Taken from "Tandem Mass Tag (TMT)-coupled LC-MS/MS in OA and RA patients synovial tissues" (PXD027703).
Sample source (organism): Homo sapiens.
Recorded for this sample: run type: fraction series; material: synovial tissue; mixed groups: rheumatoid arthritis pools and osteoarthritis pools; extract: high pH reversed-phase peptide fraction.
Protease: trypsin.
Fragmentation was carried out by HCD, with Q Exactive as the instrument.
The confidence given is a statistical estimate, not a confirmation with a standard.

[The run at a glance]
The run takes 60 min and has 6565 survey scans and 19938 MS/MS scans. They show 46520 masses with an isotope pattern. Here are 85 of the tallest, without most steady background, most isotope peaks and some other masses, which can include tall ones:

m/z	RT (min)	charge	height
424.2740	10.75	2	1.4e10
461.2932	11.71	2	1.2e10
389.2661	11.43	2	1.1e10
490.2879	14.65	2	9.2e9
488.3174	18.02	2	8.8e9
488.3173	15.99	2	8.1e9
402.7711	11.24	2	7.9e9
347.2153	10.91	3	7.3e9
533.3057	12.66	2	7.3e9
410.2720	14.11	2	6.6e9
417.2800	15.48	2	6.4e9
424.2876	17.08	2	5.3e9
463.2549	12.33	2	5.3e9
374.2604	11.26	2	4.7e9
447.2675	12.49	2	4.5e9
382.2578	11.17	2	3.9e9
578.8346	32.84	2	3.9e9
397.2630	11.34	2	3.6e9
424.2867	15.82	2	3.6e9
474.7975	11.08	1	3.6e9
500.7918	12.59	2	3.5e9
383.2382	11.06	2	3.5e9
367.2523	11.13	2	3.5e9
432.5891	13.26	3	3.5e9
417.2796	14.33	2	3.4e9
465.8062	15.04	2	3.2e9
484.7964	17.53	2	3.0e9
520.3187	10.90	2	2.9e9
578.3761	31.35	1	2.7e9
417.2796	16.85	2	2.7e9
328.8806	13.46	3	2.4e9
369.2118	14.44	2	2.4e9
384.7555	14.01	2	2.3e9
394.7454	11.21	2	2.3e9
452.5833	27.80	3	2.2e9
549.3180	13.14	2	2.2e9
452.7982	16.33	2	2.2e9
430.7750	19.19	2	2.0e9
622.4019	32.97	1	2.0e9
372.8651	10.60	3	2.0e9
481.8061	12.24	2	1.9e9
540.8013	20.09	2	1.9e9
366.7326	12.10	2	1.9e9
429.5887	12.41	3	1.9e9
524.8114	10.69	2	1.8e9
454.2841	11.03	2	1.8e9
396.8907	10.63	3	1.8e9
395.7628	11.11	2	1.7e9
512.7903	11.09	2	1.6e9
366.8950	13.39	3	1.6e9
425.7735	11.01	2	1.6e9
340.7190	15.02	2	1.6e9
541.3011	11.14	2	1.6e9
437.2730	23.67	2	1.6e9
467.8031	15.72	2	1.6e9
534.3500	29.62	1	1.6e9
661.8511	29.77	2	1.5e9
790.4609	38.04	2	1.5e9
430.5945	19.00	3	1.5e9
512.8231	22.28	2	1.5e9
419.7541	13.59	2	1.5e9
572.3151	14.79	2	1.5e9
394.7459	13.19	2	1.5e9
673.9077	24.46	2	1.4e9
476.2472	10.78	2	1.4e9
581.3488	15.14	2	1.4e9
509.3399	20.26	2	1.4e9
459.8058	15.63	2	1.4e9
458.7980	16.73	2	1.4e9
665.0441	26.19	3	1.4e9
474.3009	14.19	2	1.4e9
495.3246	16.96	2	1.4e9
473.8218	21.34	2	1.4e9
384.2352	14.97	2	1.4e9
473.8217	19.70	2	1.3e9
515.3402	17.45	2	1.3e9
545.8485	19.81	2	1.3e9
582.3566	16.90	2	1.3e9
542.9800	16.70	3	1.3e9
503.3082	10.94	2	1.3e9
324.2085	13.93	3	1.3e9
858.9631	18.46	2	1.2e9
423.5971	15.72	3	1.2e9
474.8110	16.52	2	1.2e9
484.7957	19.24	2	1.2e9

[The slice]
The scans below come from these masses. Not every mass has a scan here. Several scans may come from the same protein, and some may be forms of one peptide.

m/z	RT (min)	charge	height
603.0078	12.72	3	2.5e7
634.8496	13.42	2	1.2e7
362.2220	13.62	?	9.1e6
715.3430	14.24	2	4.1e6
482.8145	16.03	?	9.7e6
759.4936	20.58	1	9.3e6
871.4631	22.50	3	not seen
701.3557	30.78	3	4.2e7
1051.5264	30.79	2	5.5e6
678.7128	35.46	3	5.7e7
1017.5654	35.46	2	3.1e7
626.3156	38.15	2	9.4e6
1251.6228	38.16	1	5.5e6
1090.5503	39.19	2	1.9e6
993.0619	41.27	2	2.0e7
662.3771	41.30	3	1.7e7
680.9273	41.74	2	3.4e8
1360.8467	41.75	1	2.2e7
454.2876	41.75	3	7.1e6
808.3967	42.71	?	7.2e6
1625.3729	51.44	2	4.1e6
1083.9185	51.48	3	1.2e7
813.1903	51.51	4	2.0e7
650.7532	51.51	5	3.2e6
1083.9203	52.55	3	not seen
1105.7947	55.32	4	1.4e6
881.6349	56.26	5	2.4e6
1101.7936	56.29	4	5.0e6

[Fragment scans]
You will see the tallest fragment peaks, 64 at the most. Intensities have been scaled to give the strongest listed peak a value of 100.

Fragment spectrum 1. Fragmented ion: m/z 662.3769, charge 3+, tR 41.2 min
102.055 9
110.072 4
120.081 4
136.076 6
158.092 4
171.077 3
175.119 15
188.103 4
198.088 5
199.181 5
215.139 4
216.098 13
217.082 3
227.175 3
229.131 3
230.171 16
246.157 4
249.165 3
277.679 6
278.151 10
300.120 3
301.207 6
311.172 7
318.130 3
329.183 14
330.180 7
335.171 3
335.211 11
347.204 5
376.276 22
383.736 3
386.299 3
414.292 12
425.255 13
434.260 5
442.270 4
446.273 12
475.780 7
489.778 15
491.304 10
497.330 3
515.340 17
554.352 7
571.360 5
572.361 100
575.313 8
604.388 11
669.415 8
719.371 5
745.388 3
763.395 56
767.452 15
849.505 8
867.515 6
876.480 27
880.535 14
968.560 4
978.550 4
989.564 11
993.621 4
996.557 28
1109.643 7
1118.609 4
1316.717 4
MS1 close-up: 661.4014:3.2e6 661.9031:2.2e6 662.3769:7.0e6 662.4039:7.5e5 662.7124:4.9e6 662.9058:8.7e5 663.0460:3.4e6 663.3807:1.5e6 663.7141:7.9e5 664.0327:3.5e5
Possible sequences:
* (+229.16)-AITGPPTELITSEVTAR [99%]
Explained peaks:
mz,ion
175.119,y1
246.157,y2
347.204,y3
446.273,y4
575.313,y5
763.395,y7
876.480,y8
989.564,y9
1118.609,y10
1316.717,y12
301.207,b1
414.292,b2
515.340,b3
572.361,b4
669.415,b5
867.515,b7
996.557,b8
1109.643,b9
158.092,y1-NH3
229.131,y2-NH3
330.180,y3-NH3
745.388,y7-H2O
497.330,b3-H2O
554.352,b4-H2O
849.505,b7-H2O
978.550,b8-H2O
386.299,a2
968.560,a8
199.181,internal LI-CO
215.139,internal IT
217.082,internal SE
227.175,internal LI
300.120,internal TSE-H2O
318.130,internal TSE
102.055,Imm-E
230.171,intact tag

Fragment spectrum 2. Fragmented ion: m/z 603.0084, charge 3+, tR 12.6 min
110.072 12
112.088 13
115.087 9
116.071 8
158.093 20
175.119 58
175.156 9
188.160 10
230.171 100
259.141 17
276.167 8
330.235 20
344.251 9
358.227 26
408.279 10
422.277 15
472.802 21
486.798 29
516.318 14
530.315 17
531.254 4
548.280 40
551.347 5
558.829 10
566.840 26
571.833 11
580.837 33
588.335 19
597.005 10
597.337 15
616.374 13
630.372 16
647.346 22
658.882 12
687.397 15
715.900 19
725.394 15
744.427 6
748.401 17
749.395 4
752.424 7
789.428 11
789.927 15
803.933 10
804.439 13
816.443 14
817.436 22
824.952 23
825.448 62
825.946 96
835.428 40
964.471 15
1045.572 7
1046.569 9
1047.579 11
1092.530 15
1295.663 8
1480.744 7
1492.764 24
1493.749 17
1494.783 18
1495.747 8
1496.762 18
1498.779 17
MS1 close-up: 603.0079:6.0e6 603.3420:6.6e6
Possible sequences:
* (+229.16)-QK(+229.16)QESTVGGGTTR [99%]
Explained peaks:
mz,ion
175.119,y1
276.167,y2
548.280,y6
647.346,y7
748.401,y8
835.428,y9
964.471,y10
1092.530,y11
725.394,y12²⁺
358.227,b1
422.277,b3²⁺
486.798,b4²⁺
530.315,b5²⁺
580.837,b6²⁺
630.372,b7²⁺
658.882,b8²⁺
687.397,b9²⁺
715.900,b10²⁺
158.093,y1-NH3
259.141,y2-NH3
531.254,y6-NH3
571.833,b6-H2O²⁺
330.235,a1
597.005,parent-H2O³⁺
597.337,parent-NH3³⁺
112.088,Imm-R-NH3
230.171,intact tag

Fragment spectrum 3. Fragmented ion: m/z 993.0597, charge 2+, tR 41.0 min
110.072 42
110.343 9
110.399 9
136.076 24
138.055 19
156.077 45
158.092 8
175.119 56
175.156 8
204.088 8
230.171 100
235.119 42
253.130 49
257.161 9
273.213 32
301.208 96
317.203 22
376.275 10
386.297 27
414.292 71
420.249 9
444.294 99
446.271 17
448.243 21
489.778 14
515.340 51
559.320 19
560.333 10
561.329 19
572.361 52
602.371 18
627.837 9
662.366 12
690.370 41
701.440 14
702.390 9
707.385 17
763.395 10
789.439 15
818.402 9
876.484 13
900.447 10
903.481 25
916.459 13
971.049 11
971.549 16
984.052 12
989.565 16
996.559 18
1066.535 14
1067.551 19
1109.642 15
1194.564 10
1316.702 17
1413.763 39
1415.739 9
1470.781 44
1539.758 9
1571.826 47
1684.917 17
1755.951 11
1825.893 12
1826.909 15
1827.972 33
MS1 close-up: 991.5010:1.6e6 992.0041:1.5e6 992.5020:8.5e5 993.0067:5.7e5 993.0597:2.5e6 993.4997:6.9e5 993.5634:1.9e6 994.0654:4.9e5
The same neutral mass as scan 1, in a different charge state and at about the same time. The peaks in common include scan 1's b8, b9, y1, y4, y7, y8, y9 and y12.
Possible sequences:
* (+229.16)-AITGPPTELITSEVTAR [99%]
Explained peaks:
mz,ion
175.119,y1
446.271,y4
763.395,y7
876.484,y8
989.565,y9
1316.702,y12
1413.763,y13
707.385,y13²⁺
1470.781,y14
1571.826,y15
1684.917,y16
301.208,b1
414.292,b2
515.340,b3
572.361,b4
996.559,b8
1109.642,b9
158.092,y1-NH3
971.549,y9-H2O
273.213,a1
386.297,a2
984.052,parent-H2O²⁺
230.171,intact tag

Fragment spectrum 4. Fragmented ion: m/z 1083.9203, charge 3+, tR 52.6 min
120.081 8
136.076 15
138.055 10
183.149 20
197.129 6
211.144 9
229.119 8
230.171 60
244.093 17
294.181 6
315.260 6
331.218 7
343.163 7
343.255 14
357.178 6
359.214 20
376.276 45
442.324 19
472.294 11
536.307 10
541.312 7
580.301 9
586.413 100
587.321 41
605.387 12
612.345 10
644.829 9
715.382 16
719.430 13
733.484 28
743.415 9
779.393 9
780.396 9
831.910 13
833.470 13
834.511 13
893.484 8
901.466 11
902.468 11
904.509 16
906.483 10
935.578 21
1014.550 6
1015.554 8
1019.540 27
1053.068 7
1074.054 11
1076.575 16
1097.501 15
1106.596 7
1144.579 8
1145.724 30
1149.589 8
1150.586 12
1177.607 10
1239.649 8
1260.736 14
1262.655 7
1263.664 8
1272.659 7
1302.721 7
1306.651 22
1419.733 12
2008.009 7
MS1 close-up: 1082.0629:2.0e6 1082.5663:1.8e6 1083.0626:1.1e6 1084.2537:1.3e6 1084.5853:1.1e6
Possible sequences:
* (+229.16)-IVYNNADGTEINEVEVDPITTFPLK(+229.16) [99%]
Explained peaks:
mz,ion
376.276,y1
586.413,y3
733.484,y4
935.578,y6
1145.724,y8
1260.736,y9
343.255,b1
442.324,b2
605.387,b3
719.430,b4
833.470,b5
904.509,b6
1019.540,b7
1177.607,b9
1306.651,b10
1419.733,b11
315.260,a1
183.149,internal PI-CO
211.144,internal PI
229.119,internal EV
244.093,internal NE
343.163,internal NEV
357.178,internal EIN
120.081,Imm-F
136.076,Imm-Y
230.171,intact tag

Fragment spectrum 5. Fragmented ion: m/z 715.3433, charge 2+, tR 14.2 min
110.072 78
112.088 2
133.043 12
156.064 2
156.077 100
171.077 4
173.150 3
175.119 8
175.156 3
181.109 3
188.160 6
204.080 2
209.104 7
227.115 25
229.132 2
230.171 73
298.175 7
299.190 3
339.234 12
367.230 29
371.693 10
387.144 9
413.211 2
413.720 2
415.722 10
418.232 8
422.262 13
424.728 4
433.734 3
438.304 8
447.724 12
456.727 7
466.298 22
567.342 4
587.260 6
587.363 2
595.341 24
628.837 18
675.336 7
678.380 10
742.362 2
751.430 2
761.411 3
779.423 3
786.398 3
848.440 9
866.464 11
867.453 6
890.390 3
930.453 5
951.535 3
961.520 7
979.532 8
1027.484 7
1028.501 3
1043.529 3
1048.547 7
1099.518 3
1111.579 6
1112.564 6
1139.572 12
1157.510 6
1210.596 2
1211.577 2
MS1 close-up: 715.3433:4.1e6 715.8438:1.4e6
Possible sequences:
* (+229.16)-HVEM(+15.99)TSLC(+57.02)AH [99%]
Explained peaks:
mz,ion
156.077,y1
227.115,y2
387.144,y3
587.260,y5
367.230,b1
466.298,b2
595.341,b3
930.453,b6
1043.529,b7
209.104,y2-H2O
678.380,b4-CH4SO
779.423,b5-CH4SO
413.211,b5-H2O²⁺
456.727,b6-H2O²⁺
1139.572,b8-CH4SO
339.234,a1
438.304,a2
567.342,a3
110.072,Imm-H
133.043,Imm-C(cam)
230.171,intact tag

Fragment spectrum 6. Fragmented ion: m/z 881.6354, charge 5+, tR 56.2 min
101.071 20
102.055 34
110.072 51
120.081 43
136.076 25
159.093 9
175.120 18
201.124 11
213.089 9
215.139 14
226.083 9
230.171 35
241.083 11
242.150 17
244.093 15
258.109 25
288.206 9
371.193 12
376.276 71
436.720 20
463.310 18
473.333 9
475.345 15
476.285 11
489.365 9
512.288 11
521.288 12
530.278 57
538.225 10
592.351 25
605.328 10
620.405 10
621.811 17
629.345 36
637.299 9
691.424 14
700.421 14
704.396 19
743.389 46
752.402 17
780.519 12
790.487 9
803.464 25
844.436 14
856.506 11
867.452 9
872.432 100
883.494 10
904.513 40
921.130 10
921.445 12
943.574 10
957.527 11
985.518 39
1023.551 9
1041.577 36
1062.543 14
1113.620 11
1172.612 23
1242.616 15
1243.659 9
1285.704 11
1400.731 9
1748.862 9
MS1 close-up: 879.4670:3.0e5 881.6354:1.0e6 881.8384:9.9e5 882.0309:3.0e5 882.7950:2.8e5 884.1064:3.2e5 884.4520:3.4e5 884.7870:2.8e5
Possible sequences:
* (+229.16)-NADVNELQEIASEPDSTHVYNVAEFDLMHTVVESLTR at M+2 [85%]
* none of these [15%]
Explained peaks:
mz,ion
175.120,y1
476.285,y4
605.328,y5
704.396,y6
803.464,y7
904.513,y8
1041.577,y9
521.288,y9²⁺
1172.612,y10
1285.704,y11
1400.731,y12
530.278,b3
629.345,b4
743.389,b5
872.432,b6
985.518,b7
1242.616,b9
1023.551,y9-H2O
512.288,y9-H2O²⁺
844.436,a6
957.527,a7
201.124,internal TV
213.089,internal PD
215.139,internal LT
226.083,internal NE-H2O
242.150,internal LQ
244.093,internal NE
258.109,internal QE
371.193,internal ELQ
538.225,internal PDSTH
637.299,internal PDSTHV
101.071,Imm-Q
102.055,Imm-E
110.072,Imm-H
120.081,Imm-F
136.076,Imm-Y
230.171,intact tag

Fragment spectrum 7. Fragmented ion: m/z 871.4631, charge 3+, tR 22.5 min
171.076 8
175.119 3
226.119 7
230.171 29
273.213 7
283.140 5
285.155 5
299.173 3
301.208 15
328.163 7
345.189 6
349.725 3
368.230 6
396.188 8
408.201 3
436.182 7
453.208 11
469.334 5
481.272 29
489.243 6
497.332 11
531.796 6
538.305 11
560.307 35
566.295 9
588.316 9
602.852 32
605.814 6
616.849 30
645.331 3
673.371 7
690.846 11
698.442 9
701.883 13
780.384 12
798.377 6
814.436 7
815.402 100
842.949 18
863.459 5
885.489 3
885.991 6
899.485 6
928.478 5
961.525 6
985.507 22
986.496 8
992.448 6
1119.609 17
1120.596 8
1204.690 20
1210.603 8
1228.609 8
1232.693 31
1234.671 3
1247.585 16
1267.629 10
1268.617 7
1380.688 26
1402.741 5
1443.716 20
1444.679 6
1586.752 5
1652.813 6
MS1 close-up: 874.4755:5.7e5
Possible sequences: no confident match

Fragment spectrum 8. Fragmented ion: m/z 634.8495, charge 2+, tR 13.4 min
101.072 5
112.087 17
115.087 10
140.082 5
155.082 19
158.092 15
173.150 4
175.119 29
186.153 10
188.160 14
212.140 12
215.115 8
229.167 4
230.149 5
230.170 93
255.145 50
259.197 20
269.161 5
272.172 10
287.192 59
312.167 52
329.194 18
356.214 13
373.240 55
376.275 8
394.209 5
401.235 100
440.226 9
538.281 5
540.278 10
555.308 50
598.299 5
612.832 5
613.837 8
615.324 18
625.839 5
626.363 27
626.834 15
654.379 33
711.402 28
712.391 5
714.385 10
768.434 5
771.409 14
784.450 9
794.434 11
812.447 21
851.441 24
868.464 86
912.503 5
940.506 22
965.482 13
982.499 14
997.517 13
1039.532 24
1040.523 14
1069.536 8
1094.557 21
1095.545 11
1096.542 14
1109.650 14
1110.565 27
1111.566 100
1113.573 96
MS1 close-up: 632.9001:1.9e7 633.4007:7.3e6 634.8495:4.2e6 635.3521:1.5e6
Possible sequences:
* (+229.16)-GNPGVGTQGPR [99%]
Explained peaks:
mz,ion
175.119,y1
272.172,y2
329.194,y3
615.324,y6
714.385,y7
771.409,y8
868.464,y9
982.499,y10
287.192,b1
401.235,b2
555.308,b4
654.379,b5
711.402,b6
812.447,b7
940.506,b8
997.517,b9
158.092,y1-NH3
255.145,y2-NH3
312.167,y3-NH3
440.226,y4-NH3
598.299,y6-NH3
851.441,y9-NH3
965.482,y10-NH3
538.281,b4-NH3
794.434,b7-H2O
259.197,a1
373.240,a2
784.450,a7
625.839,parent-H2O²⁺
155.082,internal PG
540.278,internal PGVGTQ
101.072,Imm-Q
112.087,Imm-R-NH3
230.170,intact tag

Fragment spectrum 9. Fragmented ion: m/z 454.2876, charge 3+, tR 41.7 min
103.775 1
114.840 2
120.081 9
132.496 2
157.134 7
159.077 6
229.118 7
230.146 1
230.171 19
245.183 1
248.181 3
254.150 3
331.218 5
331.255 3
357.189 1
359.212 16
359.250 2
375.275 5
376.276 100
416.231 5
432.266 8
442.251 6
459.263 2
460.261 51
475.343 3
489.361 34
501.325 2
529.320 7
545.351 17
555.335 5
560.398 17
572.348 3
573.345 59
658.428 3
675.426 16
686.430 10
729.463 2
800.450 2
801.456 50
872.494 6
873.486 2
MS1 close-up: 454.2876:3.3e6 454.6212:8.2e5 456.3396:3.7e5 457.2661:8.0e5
Possible sequences:
* (+229.16)-ETLLDAIK(+229.16) [99%]
Explained peaks:
mz,ion
376.276,y1
489.361,y2
245.183,y2²⁺
560.398,y3
675.426,y4
359.212,b1
460.261,b2
573.345,b3
686.430,b4
801.456,b5
872.494,b6
359.250,y1-NH3
442.251,b2-H2O
555.335,b3-H2O
331.218,a1
432.266,a2
545.351,a3
229.118,internal LD
230.171,intact tag

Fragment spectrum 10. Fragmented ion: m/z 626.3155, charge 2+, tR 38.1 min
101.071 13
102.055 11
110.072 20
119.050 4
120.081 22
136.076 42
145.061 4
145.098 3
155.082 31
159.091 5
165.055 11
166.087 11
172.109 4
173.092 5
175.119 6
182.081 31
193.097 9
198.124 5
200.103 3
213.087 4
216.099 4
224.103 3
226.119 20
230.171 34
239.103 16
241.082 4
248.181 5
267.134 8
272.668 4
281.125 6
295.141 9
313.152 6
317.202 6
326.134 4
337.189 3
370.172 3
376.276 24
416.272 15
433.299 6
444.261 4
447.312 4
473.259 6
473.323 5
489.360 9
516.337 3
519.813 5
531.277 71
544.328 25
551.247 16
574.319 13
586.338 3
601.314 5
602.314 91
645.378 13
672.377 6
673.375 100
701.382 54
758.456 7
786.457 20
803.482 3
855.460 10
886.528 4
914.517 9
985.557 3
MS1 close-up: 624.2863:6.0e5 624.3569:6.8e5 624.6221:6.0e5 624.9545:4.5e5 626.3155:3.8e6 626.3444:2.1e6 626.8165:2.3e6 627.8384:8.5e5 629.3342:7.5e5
Possible sequences:
* (+229.16)-WDAVPGASGY [99%]
Explained peaks:
mz,ion
182.081,y1
239.103,y2
326.134,y3
551.247,y6
531.277,b2
602.314,b3
701.382,b4
855.460,b6
574.319,a3
216.099,internal GAS
226.119,internal PGA
313.152,internal PGAS
370.172,internal PGASG
136.076,Imm-Y
159.091,Imm-W
230.171,intact tag

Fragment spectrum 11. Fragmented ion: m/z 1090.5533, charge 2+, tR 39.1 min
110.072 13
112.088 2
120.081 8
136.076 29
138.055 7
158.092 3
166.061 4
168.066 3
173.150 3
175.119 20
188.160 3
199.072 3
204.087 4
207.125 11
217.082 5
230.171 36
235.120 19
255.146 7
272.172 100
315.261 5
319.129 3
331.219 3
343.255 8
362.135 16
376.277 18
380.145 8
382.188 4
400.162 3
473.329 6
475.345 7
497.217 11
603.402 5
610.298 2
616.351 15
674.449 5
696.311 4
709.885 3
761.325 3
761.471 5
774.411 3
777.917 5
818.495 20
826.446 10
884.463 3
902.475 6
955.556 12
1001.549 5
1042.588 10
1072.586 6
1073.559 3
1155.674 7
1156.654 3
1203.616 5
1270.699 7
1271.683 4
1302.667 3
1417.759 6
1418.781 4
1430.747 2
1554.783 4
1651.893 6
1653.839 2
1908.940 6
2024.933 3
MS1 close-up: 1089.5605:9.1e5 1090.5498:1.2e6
Possible sequences:
* (+229.16)-IGTDGTQVAMVQFTDDPR [99%]
Explained peaks:
mz,ion
175.119,y1
272.172,y2
343.255,b1
616.351,b4
774.411,b6
902.475,b7
1001.549,b8
1072.586,b9
1203.616,b10
1430.747,b12
1908.940,b16
158.092,y1-NH3
255.146,y2-NH3
884.463,b7-H2O
315.261,a1
473.329,a3
112.088,Imm-R-NH3
120.081,Imm-F
230.171,intact tag

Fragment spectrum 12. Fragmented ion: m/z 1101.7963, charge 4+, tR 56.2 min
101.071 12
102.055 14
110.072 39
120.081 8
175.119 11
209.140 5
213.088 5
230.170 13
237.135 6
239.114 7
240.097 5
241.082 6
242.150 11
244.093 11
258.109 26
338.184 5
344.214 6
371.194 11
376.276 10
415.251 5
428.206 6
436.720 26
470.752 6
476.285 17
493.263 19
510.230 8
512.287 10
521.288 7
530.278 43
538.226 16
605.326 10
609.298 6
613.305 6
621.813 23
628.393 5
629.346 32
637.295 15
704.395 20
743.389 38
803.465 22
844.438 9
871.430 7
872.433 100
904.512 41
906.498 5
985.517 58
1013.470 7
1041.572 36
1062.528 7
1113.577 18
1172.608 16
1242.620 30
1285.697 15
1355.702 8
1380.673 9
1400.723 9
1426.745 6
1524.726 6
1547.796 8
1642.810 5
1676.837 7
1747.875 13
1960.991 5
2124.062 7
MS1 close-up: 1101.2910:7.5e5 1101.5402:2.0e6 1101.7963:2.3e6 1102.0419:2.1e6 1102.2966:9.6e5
Possible sequences:
* (+229.16)-NADVNELQEIASEPDSTHVYNVAEFDLMHTVVESLTR at M+2 [99%]
Explained peaks:
mz,ion
175.119,y1
476.285,y4
605.326,y5
704.395,y6
803.465,y7
904.512,y8
1041.572,y9
521.288,y9²⁺
1172.608,y10
1285.697,y11
1400.723,y12
1547.796,y13
1676.837,y14
1747.875,y15
1960.991,y17
2124.062,y18
1062.528,y18²⁺
1380.673,y24²⁺
344.214,b1
415.251,b2
530.278,b3
629.346,b4
743.389,b5
872.433,b6
985.517,b7
1113.577,b8
1242.620,b9
1355.702,b10
1426.745,b11
1642.810,b13
512.287,y9-H2O²⁺
844.438,a6
209.140,internal HV-CO
213.088,internal PD
237.135,internal HV
239.114,internal TH
240.097,internal QE-H2O
242.150,internal LQ
244.093,internal NE
258.109,internal QE
338.184,internal THV
371.194,internal ELQ
538.226,internal PDSTH
637.295,internal PDSTHV
101.071,Imm-Q
102.055,Imm-E
110.072,Imm-H
120.081,Imm-F
230.170,intact tag

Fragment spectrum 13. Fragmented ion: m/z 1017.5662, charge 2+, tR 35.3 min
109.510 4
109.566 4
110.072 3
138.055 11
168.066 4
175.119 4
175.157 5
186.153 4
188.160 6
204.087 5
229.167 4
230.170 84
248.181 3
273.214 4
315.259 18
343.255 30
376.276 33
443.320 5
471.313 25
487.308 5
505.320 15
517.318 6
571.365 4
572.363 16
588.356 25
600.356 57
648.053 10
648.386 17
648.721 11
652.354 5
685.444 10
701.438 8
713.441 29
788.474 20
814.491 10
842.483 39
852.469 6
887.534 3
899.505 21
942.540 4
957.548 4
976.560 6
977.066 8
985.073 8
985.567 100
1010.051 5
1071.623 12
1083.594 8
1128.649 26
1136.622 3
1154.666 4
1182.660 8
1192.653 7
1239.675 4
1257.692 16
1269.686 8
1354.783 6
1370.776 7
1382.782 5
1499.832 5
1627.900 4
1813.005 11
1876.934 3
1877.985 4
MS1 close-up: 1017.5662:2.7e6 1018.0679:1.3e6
Possible sequences:
* (+229.16)-LQEIEGPSVSIM(+15.99)EK(+229.16) [99%]
Explained peaks:
mz,ion
376.276,y1
505.320,y2
652.354,y3
852.469,y5
1192.653,y9
343.255,b1
471.313,b2
600.356,b3
713.441,b4
842.483,b5
899.505,b6
1083.594,b8
1182.660,b9
1269.686,b10
1382.782,b11
487.308,y2-H2O
588.356,y3-CH4SO
701.438,y4-CH4SO
788.474,y5-CH4SO
1071.623,y8-CH4SO
1128.649,y9-CH4SO
1257.692,y10-CH4SO
1370.776,y11-CH4SO
315.259,a1
443.320,a2
572.363,a3
685.444,a4
814.491,a5
1154.666,a9
1354.783,a11
985.567,parent-CH4SO²⁺
230.170,intact tag

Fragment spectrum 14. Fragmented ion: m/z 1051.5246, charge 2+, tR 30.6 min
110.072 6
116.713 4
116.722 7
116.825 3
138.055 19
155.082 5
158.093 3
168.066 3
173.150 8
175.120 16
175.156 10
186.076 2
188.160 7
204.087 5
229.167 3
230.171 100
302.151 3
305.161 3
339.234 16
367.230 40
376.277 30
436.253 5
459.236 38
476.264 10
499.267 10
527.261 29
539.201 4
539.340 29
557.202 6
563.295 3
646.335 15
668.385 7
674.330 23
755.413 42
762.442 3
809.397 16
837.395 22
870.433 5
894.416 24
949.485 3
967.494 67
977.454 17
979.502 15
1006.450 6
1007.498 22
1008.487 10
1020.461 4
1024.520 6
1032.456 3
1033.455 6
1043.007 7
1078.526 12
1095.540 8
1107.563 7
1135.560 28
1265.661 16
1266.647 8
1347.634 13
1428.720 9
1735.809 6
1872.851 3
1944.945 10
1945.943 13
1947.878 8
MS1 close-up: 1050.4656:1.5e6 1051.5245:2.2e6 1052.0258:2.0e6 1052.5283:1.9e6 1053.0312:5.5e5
Possible sequences:
* (+229.16)-HC(+57.02)FYGLQPDSEYK(+229.16) [99%]
Explained peaks:
mz,ion
376.277,y1
539.340,y2
668.385,y3
755.413,y4
870.433,y5
967.494,y6
1095.540,y7
1265.661,y9
1428.720,y10
1735.809,y12
367.230,b1
527.261,b2
674.330,b3
837.395,b4
894.416,b5
1007.498,b6
1135.560,b7
1347.634,b9
949.485,y6-H2O
1078.526,y7-NH3
339.234,a1
499.267,a2
646.335,a3
809.397,a4
979.502,a6
1107.563,a7
1043.007,parent-NH3²⁺
110.072,Imm-H
230.171,intact tag

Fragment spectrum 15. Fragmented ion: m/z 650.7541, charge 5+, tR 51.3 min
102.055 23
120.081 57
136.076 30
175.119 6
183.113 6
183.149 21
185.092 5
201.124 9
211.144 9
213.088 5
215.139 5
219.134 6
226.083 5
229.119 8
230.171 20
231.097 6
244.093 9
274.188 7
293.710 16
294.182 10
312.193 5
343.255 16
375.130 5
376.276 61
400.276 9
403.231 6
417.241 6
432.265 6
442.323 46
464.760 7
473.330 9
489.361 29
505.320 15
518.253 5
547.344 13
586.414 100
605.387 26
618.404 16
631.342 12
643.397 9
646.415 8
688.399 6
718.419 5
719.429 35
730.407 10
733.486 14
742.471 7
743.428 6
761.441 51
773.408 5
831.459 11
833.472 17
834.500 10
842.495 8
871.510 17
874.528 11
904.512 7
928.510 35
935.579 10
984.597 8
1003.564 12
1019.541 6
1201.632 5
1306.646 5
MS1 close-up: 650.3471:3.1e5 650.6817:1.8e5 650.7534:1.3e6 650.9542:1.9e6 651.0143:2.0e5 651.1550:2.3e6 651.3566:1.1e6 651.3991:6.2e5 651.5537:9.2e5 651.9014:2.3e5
Same neutral mass as scan 4, in a different charge state. The peaks in common include that scan's b5, b6, b7, b10, y1, y3, y4 and y6.
Possible sequences:
* (+229.16)-IVYNNADGTEINEVEVDPITTFPLK(+229.16) [99%]
Explained peaks:
mz,ion
376.276,y1
489.361,y2
586.414,y3
293.710,y3²⁺
733.486,y4
935.579,y6
343.255,b1
442.323,b2
605.387,b3
719.429,b4
833.472,b5
904.512,b6
1019.541,b7
1306.646,b10
183.149,internal PI-CO
185.092,internal DP-CO
201.124,internal EV-CO
211.144,internal PI
213.088,internal DP
215.139,internal IT
226.083,internal NE-H2O
229.119,internal EV
231.097,internal TE
244.093,internal NE
294.182,internal PIT-H2O
312.193,internal PIT
102.055,Imm-E
120.081,Imm-F
136.076,Imm-Y
230.171,intact tag

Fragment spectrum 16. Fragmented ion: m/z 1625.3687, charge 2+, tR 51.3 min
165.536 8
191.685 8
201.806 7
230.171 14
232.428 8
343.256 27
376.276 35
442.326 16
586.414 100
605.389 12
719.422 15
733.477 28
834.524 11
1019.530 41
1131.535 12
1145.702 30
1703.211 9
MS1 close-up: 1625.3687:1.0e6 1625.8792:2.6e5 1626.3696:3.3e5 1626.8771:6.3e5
The same neutral mass as scan 15, in a different charge state and at about the same time. The peaks in common include that scan's b1, b2, b3, b4, b7, y1, y3 and y4.
Possible sequences:
* (+229.16)-IVYNNADGTEINEVEVDPITTFPLK(+229.16) [90%]
Explained peaks:
mz,ion
376.276,y1
586.414,y3
733.477,y4
834.524,y5
1145.702,y8
343.256,b1
442.326,b2
605.389,b3
719.422,b4
1019.530,b7
230.171,intact tag

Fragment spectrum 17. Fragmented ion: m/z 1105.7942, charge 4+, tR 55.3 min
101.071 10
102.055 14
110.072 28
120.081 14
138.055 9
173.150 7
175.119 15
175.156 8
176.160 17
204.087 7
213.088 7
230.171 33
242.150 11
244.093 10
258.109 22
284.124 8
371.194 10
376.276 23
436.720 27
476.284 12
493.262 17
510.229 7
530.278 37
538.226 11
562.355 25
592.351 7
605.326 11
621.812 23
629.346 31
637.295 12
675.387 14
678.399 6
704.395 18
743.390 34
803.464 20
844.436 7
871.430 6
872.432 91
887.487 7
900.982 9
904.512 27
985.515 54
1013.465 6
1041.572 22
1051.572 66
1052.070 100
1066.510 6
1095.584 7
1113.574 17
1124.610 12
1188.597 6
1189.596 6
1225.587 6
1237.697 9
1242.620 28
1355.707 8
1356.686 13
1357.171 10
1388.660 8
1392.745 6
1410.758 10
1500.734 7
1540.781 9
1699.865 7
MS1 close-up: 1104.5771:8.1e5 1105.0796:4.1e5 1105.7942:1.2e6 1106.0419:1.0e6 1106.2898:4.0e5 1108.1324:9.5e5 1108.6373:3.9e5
Possible sequences:
* (+229.16)-NADVNELQEIASEPDSTHVYNVAEFDLM(+15.99)HTVVESLTR at M+2 [85%]
* none of these [15%]
Explained peaks:
mz,ion
175.119,y1
476.284,y4
605.326,y5
704.395,y6
803.464,y7
904.512,y8
1041.572,y9
1188.597,y10
1388.660,y24²⁺
530.278,b3
629.346,b4
743.390,b5
872.432,b6
985.515,b7
1113.574,b8
1242.620,b9
1355.707,b10
887.487,y8-NH3
1124.610,y10-CH4SO
1237.697,y11-CH4SO
1699.865,y15-CH4SO
1225.587,b9-NH3
844.436,a6
213.088,internal PD
242.150,internal LQ
244.093,internal NE
258.109,internal QE
371.194,internal ELQ
538.226,internal PDSTH
637.295,internal PDSTHV
101.071,Imm-Q
102.055,Imm-E
110.072,Imm-H
120.081,Imm-F
230.171,intact tag
1189.596,y10 isotope

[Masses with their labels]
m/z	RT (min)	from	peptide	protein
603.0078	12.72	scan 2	(+229.16)-QK(+229.16)QESTVGGGTTR	COL14A1
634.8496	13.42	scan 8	(+229.16)-GNPGVGTQGPR	COL14A1
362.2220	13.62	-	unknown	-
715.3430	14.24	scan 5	(+229.16)-HVEM(+15.99)TSLC(+57.02)AH	COL14A1
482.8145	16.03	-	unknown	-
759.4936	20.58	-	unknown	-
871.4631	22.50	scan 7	unknown	-
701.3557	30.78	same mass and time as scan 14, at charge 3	(+229.16)-HC(+57.02)FYGLQPDSEYK(+229.16)	COL14A1
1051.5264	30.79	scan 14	(+229.16)-HC(+57.02)FYGLQPDSEYK(+229.16)	COL14A1
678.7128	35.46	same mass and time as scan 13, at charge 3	(+229.16)-LQEIEGPSVSIM(+15.99)EK(+229.16)	COL14A1
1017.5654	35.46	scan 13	(+229.16)-LQEIEGPSVSIM(+15.99)EK(+229.16)	COL14A1
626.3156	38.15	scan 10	(+229.16)-WDAVPGASGY	COL14A1
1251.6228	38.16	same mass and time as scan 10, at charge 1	(+229.16)-WDAVPGASGY	COL14A1
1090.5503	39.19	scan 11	(+229.16)-IGTDGTQVAMVQFTDDPR	COL14A1
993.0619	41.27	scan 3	(+229.16)-AITGPPTELITSEVTAR	COL14A1
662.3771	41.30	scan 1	(+229.16)-AITGPPTELITSEVTAR	COL14A1
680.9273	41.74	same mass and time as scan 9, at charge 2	(+229.16)-ETLLDAIK(+229.16)	COL14A1
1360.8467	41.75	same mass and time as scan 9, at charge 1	(+229.16)-ETLLDAIK(+229.16)	COL14A1
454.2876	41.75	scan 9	(+229.16)-ETLLDAIK(+229.16)	COL14A1
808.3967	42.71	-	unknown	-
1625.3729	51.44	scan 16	(+229.16)-IVYNNADGTEINEVEVDPITTFPLK(+229.16)	COL14A1
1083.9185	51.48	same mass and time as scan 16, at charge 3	(+229.16)-IVYNNADGTEINEVEVDPITTFPLK(+229.16)	COL14A1
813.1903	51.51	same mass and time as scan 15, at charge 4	(+229.16)-IVYNNADGTEINEVEVDPITTFPLK(+229.16)	COL14A1
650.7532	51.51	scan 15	(+229.16)-IVYNNADGTEINEVEVDPITTFPLK(+229.16)	COL14A1
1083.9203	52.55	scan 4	(+229.16)-IVYNNADGTEINEVEVDPITTFPLK(+229.16)	COL14A1
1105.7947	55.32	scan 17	(+229.16)-NADVNELQEIASEPDSTHVYNVAEFDLM(+15.99)HTVVESLTR at M+2	COL14A1
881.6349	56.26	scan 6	(+229.16)-NADVNELQEIASEPDSTHVYNVAEFDLMHTVVESLTR at M+2	COL14A1
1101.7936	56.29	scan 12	(+229.16)-NADVNELQEIASEPDSTHVYNVAEFDLMHTVVESLTR at M+2	COL14A1

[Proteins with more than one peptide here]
- Scans 1, 2, 3, 4, 5, 6, 8, 9, 10, 11, 12, 13, 14, 15, 16 and 17: 11 peptides of Collagen alpha-1(XIV) chain (COL14A1, Q05707). These scans cover residues 296-332, 351-367, 463-472, 567-591, 929-938, 959-984, 991-1004, 1065-1082, 1094-1101 and 1702-1712 of its 1796 residues.